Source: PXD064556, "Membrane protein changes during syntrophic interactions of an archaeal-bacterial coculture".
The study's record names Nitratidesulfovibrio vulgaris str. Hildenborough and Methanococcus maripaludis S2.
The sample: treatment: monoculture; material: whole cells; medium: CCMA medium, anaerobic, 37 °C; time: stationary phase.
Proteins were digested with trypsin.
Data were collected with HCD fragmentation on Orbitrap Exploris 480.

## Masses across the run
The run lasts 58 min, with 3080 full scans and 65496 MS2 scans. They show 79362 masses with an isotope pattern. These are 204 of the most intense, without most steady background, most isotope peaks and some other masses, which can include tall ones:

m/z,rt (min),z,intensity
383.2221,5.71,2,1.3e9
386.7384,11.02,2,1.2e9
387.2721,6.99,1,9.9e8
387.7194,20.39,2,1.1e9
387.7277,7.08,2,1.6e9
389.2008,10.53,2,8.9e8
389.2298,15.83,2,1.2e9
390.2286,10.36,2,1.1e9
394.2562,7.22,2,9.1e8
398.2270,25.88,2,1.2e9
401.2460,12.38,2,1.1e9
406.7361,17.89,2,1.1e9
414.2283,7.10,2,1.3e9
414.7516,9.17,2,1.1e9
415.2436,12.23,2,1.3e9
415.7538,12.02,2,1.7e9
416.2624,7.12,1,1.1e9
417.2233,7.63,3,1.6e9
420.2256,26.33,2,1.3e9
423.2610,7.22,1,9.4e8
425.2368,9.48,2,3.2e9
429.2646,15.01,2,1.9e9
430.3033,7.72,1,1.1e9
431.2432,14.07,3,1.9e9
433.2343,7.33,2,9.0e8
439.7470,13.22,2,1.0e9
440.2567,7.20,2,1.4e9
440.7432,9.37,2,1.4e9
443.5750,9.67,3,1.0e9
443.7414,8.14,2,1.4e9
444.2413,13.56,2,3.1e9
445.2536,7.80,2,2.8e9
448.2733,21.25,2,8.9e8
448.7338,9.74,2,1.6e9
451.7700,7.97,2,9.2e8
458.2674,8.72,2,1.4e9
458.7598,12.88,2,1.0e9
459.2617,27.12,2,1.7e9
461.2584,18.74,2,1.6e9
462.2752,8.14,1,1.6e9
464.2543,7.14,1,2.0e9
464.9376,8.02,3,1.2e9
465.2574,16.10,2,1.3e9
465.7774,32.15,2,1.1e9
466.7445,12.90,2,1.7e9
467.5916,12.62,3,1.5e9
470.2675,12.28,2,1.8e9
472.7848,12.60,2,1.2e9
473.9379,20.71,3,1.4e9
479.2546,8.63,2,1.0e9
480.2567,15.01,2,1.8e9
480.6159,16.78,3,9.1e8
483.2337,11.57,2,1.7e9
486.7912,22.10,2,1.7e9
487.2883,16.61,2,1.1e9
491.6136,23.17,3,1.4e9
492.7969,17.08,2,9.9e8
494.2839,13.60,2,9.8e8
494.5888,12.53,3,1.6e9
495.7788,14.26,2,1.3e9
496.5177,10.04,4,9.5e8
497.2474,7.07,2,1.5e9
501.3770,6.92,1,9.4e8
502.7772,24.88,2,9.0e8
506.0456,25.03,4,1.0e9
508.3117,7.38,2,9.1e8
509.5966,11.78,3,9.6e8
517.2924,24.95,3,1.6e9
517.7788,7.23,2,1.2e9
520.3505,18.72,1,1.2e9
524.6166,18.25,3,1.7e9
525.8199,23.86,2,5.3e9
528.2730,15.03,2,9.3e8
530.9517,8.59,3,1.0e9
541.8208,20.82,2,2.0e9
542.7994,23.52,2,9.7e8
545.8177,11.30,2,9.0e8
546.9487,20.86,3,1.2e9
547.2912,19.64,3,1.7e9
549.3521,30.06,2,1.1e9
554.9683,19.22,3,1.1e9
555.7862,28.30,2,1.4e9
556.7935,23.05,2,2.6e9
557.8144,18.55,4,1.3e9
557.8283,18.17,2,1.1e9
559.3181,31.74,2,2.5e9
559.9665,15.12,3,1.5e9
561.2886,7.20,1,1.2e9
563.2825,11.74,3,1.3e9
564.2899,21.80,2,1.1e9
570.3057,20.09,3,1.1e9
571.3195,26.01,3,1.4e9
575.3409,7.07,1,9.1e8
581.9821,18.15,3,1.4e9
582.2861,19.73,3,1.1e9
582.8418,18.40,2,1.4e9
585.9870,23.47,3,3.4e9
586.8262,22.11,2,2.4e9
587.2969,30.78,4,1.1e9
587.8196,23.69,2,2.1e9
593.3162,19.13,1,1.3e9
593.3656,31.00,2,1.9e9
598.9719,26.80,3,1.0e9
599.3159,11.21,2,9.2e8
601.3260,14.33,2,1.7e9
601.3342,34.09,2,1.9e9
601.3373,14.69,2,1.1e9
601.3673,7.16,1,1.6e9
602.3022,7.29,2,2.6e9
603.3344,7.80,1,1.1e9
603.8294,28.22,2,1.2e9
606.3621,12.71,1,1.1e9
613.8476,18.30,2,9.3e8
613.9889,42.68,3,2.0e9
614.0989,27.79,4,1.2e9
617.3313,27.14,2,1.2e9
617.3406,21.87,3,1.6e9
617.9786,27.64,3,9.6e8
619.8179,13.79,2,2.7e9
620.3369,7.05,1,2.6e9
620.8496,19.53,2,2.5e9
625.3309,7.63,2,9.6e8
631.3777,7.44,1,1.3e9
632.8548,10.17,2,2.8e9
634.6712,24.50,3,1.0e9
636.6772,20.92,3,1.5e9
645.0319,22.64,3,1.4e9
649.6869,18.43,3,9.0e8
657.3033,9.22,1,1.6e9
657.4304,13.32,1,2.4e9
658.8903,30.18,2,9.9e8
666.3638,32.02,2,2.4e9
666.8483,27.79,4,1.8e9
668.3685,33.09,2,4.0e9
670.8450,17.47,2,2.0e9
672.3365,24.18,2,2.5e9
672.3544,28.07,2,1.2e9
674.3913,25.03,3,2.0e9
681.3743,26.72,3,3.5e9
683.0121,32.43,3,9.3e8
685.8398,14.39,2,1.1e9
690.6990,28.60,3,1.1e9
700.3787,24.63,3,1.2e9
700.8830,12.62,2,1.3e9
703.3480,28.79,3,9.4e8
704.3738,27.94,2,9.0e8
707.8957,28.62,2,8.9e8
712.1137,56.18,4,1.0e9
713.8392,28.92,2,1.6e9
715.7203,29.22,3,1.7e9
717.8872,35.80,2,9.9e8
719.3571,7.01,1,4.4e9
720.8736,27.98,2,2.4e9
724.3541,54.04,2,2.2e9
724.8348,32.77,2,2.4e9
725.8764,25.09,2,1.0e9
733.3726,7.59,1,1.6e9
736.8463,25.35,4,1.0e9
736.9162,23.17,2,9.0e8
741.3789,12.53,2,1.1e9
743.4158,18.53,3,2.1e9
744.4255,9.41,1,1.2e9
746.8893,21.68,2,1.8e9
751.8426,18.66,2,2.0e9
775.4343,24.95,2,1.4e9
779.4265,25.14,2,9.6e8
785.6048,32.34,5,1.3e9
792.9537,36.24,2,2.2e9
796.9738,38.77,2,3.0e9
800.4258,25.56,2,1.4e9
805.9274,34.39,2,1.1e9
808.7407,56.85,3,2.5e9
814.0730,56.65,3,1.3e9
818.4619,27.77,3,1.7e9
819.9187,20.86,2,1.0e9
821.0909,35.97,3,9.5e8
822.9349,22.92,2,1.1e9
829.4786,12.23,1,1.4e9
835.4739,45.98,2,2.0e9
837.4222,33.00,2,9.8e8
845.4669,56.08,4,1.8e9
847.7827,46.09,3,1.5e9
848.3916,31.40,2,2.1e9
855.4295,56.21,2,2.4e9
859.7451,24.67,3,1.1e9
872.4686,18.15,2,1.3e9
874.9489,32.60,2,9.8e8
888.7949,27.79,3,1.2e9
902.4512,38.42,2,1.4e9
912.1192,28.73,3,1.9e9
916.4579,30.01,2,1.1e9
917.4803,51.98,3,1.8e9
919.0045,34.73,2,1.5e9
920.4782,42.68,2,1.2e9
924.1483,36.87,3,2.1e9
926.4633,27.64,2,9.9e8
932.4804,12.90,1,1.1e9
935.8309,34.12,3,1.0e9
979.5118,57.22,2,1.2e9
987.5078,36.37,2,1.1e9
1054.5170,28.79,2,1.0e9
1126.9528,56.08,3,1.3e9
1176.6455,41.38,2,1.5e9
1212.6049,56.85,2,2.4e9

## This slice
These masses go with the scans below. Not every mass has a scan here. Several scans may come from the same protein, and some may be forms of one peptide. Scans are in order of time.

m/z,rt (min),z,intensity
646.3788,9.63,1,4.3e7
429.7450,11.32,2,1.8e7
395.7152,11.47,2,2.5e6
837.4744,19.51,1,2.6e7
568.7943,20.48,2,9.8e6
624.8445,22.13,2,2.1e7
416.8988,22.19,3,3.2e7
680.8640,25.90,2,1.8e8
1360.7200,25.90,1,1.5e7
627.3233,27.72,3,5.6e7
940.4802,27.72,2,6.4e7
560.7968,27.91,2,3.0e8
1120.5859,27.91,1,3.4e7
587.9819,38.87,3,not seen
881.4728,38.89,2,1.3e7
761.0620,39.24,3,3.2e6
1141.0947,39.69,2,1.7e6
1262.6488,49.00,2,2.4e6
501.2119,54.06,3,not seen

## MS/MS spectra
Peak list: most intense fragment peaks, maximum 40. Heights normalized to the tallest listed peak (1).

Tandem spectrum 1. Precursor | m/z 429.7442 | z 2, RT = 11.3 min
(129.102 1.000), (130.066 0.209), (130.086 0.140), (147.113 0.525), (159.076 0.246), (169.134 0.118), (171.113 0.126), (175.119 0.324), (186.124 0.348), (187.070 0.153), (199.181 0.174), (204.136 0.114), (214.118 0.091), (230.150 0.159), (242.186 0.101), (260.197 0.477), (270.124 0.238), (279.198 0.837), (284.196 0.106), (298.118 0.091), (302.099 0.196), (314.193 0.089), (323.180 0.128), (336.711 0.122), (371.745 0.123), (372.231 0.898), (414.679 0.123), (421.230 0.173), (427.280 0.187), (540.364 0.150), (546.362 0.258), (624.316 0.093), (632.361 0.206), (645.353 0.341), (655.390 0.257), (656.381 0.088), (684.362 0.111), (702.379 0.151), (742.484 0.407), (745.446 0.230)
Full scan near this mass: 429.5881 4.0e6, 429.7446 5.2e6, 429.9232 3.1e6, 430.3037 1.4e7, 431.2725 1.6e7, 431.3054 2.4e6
Ions assigned:
175.12  y1
279.20  y4++
336.71  y5++
372.23  y6++
187.07  b2
302.10  b3
684.36  b6
314.19  y2-NH3
427.28  y3-NH3
540.36  y4-NH3
655.39  y5-NH3
159.08  a2
421.23  p-NH3++
Interpretation: DADLIRR
Match confidence: 0.35
Runners-up: DADLLRR [0.35]
These differ only by I and L, which have the same mass.
From: Porin (DVU_0273, Q72FE1, Nitratidesulfovibrio vulgaris), if the peptide is right

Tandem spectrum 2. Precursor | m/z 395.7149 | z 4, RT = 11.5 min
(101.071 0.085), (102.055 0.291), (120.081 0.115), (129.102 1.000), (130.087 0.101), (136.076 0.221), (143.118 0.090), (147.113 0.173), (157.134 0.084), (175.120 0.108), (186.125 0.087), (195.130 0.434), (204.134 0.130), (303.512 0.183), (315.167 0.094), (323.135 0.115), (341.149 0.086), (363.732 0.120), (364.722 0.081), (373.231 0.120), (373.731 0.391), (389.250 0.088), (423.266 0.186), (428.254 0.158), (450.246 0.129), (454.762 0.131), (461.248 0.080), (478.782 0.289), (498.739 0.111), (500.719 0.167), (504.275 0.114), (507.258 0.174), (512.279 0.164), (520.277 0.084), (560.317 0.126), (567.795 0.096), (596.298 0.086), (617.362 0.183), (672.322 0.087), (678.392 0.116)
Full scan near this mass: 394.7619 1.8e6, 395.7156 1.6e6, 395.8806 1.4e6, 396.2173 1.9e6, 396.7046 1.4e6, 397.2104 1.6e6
Ions assigned:
147.11  y1
520.28  y4
373.73  y6++
129.10  y1-H2O
130.09  y1-NH3
364.72  y6-H2O++
102.06  imm(E)
136.08  imm(Y)
Interpretation: NEKIYDALILMEK
Match confidence: 0.15
Runners-up: AFEINPYSEILRK [0.10]
Another sequence also explains some of the peaks.

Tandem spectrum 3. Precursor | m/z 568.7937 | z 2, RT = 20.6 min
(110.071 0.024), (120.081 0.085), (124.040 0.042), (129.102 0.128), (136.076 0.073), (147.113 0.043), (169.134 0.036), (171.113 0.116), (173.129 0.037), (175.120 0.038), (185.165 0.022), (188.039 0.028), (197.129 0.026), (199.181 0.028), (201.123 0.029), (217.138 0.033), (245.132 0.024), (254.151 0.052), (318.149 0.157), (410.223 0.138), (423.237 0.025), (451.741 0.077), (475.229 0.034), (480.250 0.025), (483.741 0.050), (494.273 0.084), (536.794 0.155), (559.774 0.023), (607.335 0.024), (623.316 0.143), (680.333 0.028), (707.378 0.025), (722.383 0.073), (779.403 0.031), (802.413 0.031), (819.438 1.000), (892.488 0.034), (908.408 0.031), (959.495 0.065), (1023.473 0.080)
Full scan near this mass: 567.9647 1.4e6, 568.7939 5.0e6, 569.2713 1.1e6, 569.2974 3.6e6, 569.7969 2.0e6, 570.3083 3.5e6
Ions assigned:
175.12  y1
423.24  y3
494.27  y4
623.32  y5
722.38  y6
819.44  y7
410.22  y7++
483.74  y8++
171.11  b2
318.15  b3
802.41  y7-NH3
451.74  y8-CH4SO++
475.23  y8-NH3++
959.50  y9-CH4SO
254.15  b3-CH4SO
536.79  p-CH4SO++
169.13  internal-PV-CO
197.13  internal-PV
120.08  imm(F)
Interpretation: IGM[Oxidation]PVEATFR
Match confidence: 0.99
From: Transcriptional regulator (MMP1213, Q6LXY1)

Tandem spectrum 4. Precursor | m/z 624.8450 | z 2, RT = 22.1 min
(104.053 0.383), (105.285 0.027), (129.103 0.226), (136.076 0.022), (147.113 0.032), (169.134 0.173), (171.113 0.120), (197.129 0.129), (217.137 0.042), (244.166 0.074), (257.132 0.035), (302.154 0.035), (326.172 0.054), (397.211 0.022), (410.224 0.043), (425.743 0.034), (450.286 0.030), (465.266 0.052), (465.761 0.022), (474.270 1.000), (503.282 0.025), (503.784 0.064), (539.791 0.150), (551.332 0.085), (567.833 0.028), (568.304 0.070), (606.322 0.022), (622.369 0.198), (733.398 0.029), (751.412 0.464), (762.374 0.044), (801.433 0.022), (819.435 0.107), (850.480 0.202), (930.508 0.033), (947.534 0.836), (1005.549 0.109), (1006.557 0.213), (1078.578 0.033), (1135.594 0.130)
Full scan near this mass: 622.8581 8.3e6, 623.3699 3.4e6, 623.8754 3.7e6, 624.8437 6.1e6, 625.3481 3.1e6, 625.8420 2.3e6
Ions assigned:
147.11  y1
450.29  y3
551.33  y4
622.37  y5
751.41  y6
850.48  y7
425.74  y7++
947.53  y8
474.27  y8++
1078.58  y9
539.79  y9++
1135.59  y10
568.30  y10++
171.11  b2
302.15  b3
129.10  y1-H2O
733.40  y6-H2O
930.51  y8-NH3
465.27  y8-H2O++
465.76  y8-NH3++
169.13  internal-PV-CO
197.13  internal-PV
326.17  internal-PVE
397.21  internal-PVEA
104.05  imm(M)
Interpretation: IGMPVEATFRK
Match confidence: 0.99
From: Transcriptional regulator (MMP1213, Q6LXY1)

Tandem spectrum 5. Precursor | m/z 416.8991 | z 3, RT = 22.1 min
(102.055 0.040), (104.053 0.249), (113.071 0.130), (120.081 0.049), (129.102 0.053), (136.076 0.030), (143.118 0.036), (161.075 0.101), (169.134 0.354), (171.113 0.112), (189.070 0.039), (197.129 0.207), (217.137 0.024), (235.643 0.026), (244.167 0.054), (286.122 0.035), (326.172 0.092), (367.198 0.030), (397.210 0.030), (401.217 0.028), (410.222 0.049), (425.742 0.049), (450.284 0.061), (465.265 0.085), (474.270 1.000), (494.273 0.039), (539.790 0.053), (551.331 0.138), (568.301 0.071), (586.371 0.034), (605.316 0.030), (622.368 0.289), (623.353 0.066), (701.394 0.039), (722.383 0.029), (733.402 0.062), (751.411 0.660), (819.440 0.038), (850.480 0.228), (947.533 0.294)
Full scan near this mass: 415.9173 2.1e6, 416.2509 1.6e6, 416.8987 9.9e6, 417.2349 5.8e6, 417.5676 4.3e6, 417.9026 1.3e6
Same neutral mass as scan 4, in a different charge state and at about the same time. The peaks in common include scan 4's y5, y6, y7, y7++, y8, y8++, y9++ and y10++.
Ions assigned:
450.28  y3
551.33  y4
622.37  y5
751.41  y6
850.48  y7
425.74  y7++
947.53  y8
474.27  y8++
539.79  y9++
568.30  y10++
171.11  b2
129.10  y1-H2O
733.40  y6-H2O
465.27  y8-H2O++
143.12  a2
161.08  internal-GM-CO
169.13  internal-PV-CO
189.07  internal-GM
197.13  internal-PV
286.12  internal-GMP
326.17  internal-PVE
397.21  internal-PVEA
102.06  imm(E)
104.05  imm(M)
120.08  imm(F)
Interpretation: IGMPVEATFRK
Match confidence: 0.99
From: Transcriptional regulator (MMP1213, Q6LXY1)

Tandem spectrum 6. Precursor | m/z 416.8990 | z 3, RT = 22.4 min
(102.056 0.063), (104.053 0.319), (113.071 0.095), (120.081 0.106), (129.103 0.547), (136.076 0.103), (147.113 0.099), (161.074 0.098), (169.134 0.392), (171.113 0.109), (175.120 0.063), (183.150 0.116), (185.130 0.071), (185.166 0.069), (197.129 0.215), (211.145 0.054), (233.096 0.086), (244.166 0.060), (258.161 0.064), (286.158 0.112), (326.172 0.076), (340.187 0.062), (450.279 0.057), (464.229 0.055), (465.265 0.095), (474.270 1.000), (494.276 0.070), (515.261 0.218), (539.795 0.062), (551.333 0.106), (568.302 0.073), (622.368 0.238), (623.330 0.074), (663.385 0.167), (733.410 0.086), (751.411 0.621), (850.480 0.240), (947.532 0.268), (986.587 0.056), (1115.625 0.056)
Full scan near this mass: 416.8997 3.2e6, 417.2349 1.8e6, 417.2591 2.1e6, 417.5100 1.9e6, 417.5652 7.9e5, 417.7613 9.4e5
Same neutral mass as scan 4, at another charge and at about the same time. The peaks in common include scan 4's y4, y5, y6, y7, y8, y8++, y9++ and y10++.
Ions assigned:
147.11  y1
450.28  y3
551.33  y4
622.37  y5
751.41  y6
850.48  y7
947.53  y8
474.27  y8++
539.80  y9++
568.30  y10++
171.11  b2
129.10  y1-H2O
465.27  y8-H2O++
169.13  internal-PV-CO
197.13  internal-PV
326.17  internal-PVE
102.06  imm(E)
104.05  imm(M)
120.08  imm(F)
Interpretation: IGMPVEATFRK
Match confidence: 0.99
From: Transcriptional regulator (MMP1213, Q6LXY1)

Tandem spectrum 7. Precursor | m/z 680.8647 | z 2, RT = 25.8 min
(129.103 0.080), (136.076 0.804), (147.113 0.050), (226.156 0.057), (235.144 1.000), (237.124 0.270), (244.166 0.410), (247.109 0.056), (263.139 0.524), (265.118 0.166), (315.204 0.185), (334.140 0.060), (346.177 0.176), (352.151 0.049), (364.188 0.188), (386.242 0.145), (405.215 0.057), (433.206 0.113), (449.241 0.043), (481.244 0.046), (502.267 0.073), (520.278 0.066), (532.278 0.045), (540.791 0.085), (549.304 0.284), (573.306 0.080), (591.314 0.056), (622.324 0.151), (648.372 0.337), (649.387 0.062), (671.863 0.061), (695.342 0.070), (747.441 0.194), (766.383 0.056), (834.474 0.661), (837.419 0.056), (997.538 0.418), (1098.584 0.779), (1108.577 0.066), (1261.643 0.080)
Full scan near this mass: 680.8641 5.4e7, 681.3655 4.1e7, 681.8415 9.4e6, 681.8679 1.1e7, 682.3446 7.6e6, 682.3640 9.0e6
Ions assigned:
147.11  y1
244.17  y2
315.20  y3
386.24  y4
549.30  y5
648.37  y6
747.44  y7
834.47  y8
997.54  y9
1098.58  y10
1261.64  y11
263.14  b2
364.19  b3
129.10  y1-H2O
226.16  y2-H2O
532.28  y5-NH3
540.79  y10-H2O++
622.32  y11-H2O++
346.18  b3-H2O
695.34  b6-H2O
235.14  a2
671.86  p-H2O++
237.12  internal-YT-CO
247.11  internal-YT-H2O
265.12  internal-YT
334.14  internal-TYS-H2O
352.15  internal-TYS
405.22  internal-VYAA
449.24  internal-YSVV
136.08  imm(Y)
Interpretation: VYTYSVVYAAPK
Match confidence: 0.99
From: Transcriptional regulator (MMP1213, Q6LXY1)

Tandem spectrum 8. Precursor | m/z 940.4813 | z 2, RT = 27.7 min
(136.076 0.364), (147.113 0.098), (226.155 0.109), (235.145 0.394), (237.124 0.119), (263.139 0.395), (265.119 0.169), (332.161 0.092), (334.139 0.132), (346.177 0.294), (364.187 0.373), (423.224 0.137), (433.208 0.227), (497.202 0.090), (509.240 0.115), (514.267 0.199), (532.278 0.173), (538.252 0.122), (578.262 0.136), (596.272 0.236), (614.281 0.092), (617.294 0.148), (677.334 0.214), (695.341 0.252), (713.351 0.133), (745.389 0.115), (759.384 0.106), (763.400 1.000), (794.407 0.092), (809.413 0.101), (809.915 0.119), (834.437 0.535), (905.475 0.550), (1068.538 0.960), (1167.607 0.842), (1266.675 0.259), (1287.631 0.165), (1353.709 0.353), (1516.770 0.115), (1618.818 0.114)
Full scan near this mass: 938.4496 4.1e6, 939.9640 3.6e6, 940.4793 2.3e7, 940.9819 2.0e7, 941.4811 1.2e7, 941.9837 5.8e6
Compared with scan 7, this peptide measures about 519.23 Da heavier. Shared peaks include that scan's b2, b3 and y1. Moved by the same mass: that scan's y2 to 763.40 (y6 here), y3 to 834.44 (y7 here), y4 to 905.48 (y8 here), y5 to 1068.54 (y9 here), y6 to 1167.61 (y10 here).
Ions assigned:
147.11  y1
423.22  y3
538.25  y4
763.40  y6
834.44  y7
905.48  y8
1068.54  y9
1167.61  y10
1266.68  y11
1353.71  y12
1516.77  y13
809.41  y14++
263.14  b2
364.19  b3
614.28  b5
713.35  b6
745.39  y6-H2O
346.18  b3-H2O
509.24  b4-H2O
596.27  b5-H2O
695.34  b6-H2O
794.41  b7-H2O
235.15  a2
226.16  internal-PK
237.12  internal-YT-CO
265.12  internal-YT
617.29  internal-PKDFE
136.08  imm(Y)
809.92  y14++ 13C
Interpretation: VYTYSVVYAAPKDFEK
Match confidence: 0.99
From: Transcriptional regulator (MMP1213, Q6LXY1)

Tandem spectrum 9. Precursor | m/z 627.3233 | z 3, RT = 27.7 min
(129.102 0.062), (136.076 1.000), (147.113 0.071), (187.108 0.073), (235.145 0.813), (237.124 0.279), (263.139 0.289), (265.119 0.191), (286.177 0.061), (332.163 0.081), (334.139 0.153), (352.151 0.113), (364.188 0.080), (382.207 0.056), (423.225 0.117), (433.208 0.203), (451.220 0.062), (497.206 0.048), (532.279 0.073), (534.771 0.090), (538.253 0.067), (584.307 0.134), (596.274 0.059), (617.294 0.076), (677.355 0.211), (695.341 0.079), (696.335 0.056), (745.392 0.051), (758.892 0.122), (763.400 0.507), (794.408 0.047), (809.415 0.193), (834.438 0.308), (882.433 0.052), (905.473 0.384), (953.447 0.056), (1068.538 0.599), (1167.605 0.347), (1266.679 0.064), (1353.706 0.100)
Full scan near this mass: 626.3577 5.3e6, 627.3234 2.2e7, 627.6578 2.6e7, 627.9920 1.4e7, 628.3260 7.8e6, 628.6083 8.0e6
The same neutral mass as scan 8, in a different charge state and at about the same time. Shared peaks include scan 8's y6, y7, y8, y9, y10, y11, y12 and y14++.
Ions assigned:
147.11  y1
423.23  y3
538.25  y4
763.40  y6
382.21  y6++
834.44  y7
905.47  y8
1068.54  y9
534.77  y9++
1167.61  y10
584.31  y10++
1266.68  y11
1353.71  y12
677.36  y12++
758.89  y13++
809.42  y14++
263.14  b2
364.19  b3
129.10  y1-H2O
745.39  y6-H2O
882.43  y15-NH3++
596.27  b5-H2O
695.34  b6-H2O
794.41  b7-H2O
235.15  a2
187.11  internal-SV
237.12  internal-YT-CO
265.12  internal-YT
286.18  internal-SVV
334.14  internal-TYS-H2O
352.15  internal-TYS
451.22  internal-TYSV
617.29  internal-PKDFE
136.08  imm(Y)
Interpretation: VYTYSVVYAAPKDFEK
Match confidence: 0.99
From: Transcriptional regulator (MMP1213, Q6LXY1)

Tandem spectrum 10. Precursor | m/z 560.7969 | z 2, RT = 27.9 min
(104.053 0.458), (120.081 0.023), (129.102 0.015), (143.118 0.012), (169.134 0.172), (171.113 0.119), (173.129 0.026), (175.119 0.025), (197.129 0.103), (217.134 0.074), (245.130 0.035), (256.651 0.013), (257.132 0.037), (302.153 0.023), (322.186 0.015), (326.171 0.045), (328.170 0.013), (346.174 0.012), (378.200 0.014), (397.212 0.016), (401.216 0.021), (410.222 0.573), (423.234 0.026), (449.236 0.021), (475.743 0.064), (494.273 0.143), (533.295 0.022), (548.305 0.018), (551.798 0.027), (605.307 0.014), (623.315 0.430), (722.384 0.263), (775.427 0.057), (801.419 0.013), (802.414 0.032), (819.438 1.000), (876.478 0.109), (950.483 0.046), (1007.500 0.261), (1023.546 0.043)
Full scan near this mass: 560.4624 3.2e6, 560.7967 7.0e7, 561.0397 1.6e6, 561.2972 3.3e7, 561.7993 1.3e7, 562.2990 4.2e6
Against scan 3, the neutral mass is about 15.99 Da lighter. Shared peaks include scan 3's b2, y1, y3, y4, y5, y6, y7 and y7++. Shifted by that mass, divided by the ion's charge: scan 3's b3 to 302.15, y8++ to 475.74.
Ions assigned:
175.12  y1
322.19  y2
423.23  y3
494.27  y4
623.32  y5
722.38  y6
819.44  y7
410.22  y7++
950.48  y8
475.74  y8++
1007.50  y9
171.11  b2
302.15  b3
605.31  y5-H2O
801.42  y7-H2O
802.41  y7-NH3
401.22  y7-H2O++
143.12  a2
169.13  internal-PV-CO
197.13  internal-PV
326.17  internal-PVE
328.17  internal-MPV
397.21  internal-PVEA
104.05  imm(M)
120.08  imm(F)
Interpretation: IGMPVEATFR
Match confidence: 0.99
From: Transcriptional regulator (MMP1213, Q6LXY1)

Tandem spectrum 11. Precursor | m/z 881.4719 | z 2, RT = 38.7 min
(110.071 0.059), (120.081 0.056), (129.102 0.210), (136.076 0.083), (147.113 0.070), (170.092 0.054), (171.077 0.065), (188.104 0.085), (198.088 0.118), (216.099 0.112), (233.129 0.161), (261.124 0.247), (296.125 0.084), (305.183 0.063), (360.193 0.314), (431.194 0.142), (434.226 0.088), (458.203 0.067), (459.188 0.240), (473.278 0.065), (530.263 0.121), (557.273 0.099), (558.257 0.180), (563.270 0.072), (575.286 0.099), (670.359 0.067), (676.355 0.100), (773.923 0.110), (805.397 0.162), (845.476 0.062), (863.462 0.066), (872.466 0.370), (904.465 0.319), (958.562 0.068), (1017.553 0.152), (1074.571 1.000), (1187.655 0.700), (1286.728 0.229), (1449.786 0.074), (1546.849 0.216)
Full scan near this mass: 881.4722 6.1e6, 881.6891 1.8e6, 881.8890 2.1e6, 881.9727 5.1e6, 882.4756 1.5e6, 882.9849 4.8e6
Ions assigned:
147.11  y1
305.18  y3
434.23  y4
563.27  y5
676.36  y6
805.40  y7
904.47  y8
1017.55  y9
1074.57  y10
1187.66  y11
1286.73  y12
1449.79  y13
1546.85  y14
773.92  y14++
216.10  b2
575.29  b5
129.10  y1-H2O
198.09  b2-H2O
296.13  b3-NH3
458.20  b4-H2O
459.19  b4-NH3
557.27  b5-H2O
558.26  b5-NH3
670.36  b6-H2O
188.10  a2
872.47  p-H2O++
233.13  internal-PY-CO
261.12  internal-PY
360.19  internal-PYV
473.28  internal-PYVI
136.08  imm(Y)
Interpretation: QSPYVIGIVELEEGTK
Match confidence: 0.99
From: Transcriptional regulator (MMP1213, Q6LXY1)

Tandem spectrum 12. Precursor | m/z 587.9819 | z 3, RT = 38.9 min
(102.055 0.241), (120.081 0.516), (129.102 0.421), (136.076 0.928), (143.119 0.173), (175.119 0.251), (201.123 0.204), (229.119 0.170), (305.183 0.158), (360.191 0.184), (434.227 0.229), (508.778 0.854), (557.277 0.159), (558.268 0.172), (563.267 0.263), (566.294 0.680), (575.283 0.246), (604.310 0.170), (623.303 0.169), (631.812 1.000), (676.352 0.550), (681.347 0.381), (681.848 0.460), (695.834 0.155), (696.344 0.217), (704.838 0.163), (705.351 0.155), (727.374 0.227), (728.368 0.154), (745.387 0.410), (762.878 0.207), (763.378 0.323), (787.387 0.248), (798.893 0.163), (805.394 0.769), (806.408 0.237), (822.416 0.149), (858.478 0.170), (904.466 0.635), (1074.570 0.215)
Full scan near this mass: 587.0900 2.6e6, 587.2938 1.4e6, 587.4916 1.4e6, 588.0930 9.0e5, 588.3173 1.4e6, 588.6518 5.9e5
The same neutral mass as scan 11, at another charge and at about the same time. Recurring here: scan 11's b5, y3, y4, y5, y6, y7, y8 and y10.
Ions assigned:
305.18  y3
434.23  y4
563.27  y5
676.35  y6
805.39  y7
904.47  y8
1074.57  y10
575.28  b5
745.39  b7
858.48  b8
129.10  y1-H2O
787.39  y7-H2O
557.28  b5-H2O
727.37  b7-H2O
728.37  b7-NH3
201.12  internal-VE-CO
229.12  internal-VE
360.19  internal-PYV
102.06  imm(E)
136.08  imm(Y)
Interpretation: QSPYVIGIVELEEGTK
Match confidence: 0.99
From: Transcriptional regulator (MMP1213, Q6LXY1)

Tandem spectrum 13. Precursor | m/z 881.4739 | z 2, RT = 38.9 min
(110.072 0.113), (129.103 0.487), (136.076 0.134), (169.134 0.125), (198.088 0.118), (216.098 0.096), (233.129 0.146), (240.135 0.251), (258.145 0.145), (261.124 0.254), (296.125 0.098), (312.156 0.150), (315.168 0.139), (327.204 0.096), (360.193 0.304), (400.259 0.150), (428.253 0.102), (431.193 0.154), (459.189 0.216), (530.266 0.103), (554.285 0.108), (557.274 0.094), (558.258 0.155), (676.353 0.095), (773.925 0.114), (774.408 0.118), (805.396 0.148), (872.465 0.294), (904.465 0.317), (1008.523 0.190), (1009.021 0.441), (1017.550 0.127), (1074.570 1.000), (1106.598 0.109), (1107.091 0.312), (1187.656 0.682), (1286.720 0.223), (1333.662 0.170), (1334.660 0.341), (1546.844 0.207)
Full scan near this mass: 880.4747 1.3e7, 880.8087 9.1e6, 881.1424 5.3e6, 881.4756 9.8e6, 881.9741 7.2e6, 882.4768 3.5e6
The same precursor as scan 11 and at about the same time. Recurring here: scan 11's y7, y8, y9, y10, y11, y12, y14 and y14++.
Ions assigned:
676.35  y6
805.40  y7
904.47  y8
1017.55  y9
1074.57  y10
1187.66  y11
1286.72  y12
1546.84  y14
773.93  y14++
216.10  b2
129.10  y1-H2O
198.09  b2-H2O
296.13  b3-NH3
459.19  b4-NH3
557.27  b5-H2O
558.26  b5-NH3
872.47  p-H2O++
233.13  internal-PY-CO
261.12  internal-PY
360.19  internal-PYV
136.08  imm(Y)
Interpretation: QSPYVIGIVELEEGTK
Match confidence: 0.99
From: Transcriptional regulator (MMP1213, Q6LXY1)

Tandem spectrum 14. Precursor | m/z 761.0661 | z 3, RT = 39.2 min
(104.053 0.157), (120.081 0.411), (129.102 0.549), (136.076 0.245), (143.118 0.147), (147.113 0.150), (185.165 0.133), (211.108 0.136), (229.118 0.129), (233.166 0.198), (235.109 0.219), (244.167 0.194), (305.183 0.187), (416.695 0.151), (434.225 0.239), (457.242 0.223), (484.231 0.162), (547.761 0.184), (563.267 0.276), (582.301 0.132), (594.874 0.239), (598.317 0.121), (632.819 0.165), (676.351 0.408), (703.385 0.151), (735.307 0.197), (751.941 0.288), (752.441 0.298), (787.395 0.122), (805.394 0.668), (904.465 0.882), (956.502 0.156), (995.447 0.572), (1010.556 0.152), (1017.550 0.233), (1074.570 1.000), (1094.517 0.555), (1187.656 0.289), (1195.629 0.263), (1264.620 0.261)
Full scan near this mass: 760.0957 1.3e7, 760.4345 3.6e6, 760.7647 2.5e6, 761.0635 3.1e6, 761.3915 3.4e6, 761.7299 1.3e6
Against scan 13, this peptide measures about 519.24 Da heavier. The peaks in common include that scan's y6, y7, y8, y9, y10 and y11.
Ions assigned:
147.11  y1
305.18  y3
434.23  y4
563.27  y5
676.35  y6
805.39  y7
904.47  y8
1017.55  y9
1074.57  y10
1187.66  y11
416.70  b7++
995.45  b8
1094.52  b9
547.76  b9++
1264.62  b11
632.82  b11++
129.10  y1-H2O
235.11  a2
211.11  internal-VE-H2O
229.12  internal-VE
120.08  imm(F)
136.08  imm(Y)
Interpretation: DFEKQSPYVIGIVELEEGTK
Match confidence: 0.90
From: Transcriptional regulator (MMP1213, Q6LXY1)

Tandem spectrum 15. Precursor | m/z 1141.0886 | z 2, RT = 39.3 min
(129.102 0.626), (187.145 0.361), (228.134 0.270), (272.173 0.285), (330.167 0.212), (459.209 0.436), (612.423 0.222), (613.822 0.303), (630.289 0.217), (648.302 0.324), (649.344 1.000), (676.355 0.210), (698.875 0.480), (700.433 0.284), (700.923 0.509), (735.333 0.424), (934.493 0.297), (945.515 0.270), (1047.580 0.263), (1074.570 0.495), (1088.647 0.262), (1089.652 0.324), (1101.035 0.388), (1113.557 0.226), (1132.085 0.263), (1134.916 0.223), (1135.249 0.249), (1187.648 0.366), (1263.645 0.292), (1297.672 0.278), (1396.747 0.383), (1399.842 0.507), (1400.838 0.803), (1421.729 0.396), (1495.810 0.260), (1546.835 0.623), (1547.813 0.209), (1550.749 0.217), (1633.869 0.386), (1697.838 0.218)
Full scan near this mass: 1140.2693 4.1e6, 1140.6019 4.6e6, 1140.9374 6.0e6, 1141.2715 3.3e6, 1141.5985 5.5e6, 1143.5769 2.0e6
Same neutral mass as scan 14, in a different charge state and at about the same time. The peaks in common include scan 14's y6, y10 and y11.
Ions assigned:
676.36  y6
1074.57  y10
1187.65  y11
1546.84  y14
1633.87  y15
945.52  y17++
648.30  b5
735.33  b6
129.10  y1-H2O
630.29  b5-H2O
1132.09  p-H2O++
Interpretation: DFEKQSPYVIGIVELEEGTK
Match confidence: 0.90
From: Transcriptional regulator (MMP1213, Q6LXY1)
Probably co-isolated: TGQVLEAREEIAVVQVFEGTSELNTSETKVR [z=3] - y8 934.49, y9 1047.58, b10 1113.56, b12 1297.67, b13 1396.75, y13 1421.73, b14 1495.81, y15 1697.84

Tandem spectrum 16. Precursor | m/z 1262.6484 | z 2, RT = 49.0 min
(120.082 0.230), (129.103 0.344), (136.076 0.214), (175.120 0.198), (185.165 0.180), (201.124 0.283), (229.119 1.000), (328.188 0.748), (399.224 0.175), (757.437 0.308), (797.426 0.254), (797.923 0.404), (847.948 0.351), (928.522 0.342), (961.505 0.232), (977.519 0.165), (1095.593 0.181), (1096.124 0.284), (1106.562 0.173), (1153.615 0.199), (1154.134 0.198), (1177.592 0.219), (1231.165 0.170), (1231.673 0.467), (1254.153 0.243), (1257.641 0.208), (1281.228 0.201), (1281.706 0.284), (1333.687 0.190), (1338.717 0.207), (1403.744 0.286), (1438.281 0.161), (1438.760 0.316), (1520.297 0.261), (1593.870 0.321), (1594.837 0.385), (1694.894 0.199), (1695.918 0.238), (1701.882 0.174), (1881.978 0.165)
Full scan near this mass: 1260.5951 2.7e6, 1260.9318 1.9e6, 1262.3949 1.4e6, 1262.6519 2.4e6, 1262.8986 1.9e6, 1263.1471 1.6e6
Ions assigned: no assignments
Interpretation: not identified

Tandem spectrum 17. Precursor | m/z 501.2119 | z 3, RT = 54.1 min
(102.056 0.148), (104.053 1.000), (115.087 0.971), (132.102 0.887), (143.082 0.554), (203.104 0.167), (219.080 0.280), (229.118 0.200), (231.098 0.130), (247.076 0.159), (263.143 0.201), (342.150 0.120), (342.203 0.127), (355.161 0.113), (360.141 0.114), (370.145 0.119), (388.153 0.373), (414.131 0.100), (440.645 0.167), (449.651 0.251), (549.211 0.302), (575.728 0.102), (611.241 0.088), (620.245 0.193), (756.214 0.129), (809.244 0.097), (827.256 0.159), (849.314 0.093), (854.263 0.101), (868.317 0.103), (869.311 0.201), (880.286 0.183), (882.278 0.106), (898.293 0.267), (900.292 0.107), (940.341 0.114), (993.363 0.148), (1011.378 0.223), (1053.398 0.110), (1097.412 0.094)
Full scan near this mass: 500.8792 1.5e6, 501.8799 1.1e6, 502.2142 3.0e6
Ions assigned: no assignments
Interpretation: no reliable match

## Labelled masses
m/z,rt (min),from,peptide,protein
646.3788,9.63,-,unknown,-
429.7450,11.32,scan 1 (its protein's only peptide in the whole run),DADLIRR (only a guess),"Porin (Q72FE1), if the peptide is right (rests on one peptide)"
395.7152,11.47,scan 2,NEKIYDALILMEK (only a guess),-
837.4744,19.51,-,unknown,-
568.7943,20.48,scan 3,IGM[Oxidation]PVEATFR,Transcriptional regulator (Q6LXY1)
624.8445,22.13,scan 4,IGMPVEATFRK,Transcriptional regulator (Q6LXY1)
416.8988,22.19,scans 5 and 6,IGMPVEATFRK,Transcriptional regulator (Q6LXY1)
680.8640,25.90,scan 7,VYTYSVVYAAPK,Transcriptional regulator (Q6LXY1)
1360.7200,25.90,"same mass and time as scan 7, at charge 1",VYTYSVVYAAPK,Transcriptional regulator (Q6LXY1)
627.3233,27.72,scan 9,VYTYSVVYAAPKDFEK,Transcriptional regulator (Q6LXY1)
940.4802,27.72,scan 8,VYTYSVVYAAPKDFEK,Transcriptional regulator (Q6LXY1)
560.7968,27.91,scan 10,IGMPVEATFR,Transcriptional regulator (Q6LXY1)
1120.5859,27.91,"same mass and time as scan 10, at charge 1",IGMPVEATFR,Transcriptional regulator (Q6LXY1)
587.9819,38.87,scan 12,QSPYVIGIVELEEGTK,Transcriptional regulator (Q6LXY1)
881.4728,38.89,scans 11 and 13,QSPYVIGIVELEEGTK,Transcriptional regulator (Q6LXY1)
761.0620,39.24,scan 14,DFEKQSPYVIGIVELEEGTK,Transcriptional regulator (Q6LXY1)
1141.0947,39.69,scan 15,DFEKQSPYVIGIVELEEGTK,Transcriptional regulator (Q6LXY1)
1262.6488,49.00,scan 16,unknown,-
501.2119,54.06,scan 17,unknown,-

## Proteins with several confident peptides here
- Scans 3, 4, 5, 6, 7, 8, 9, 10, 11, 12, 13, 14 and 15: 6 peptides of Transcriptional regulator (MMP1213, Q6LXY1). These scans cover residues 54-85 and 99-109 of its 130 residues.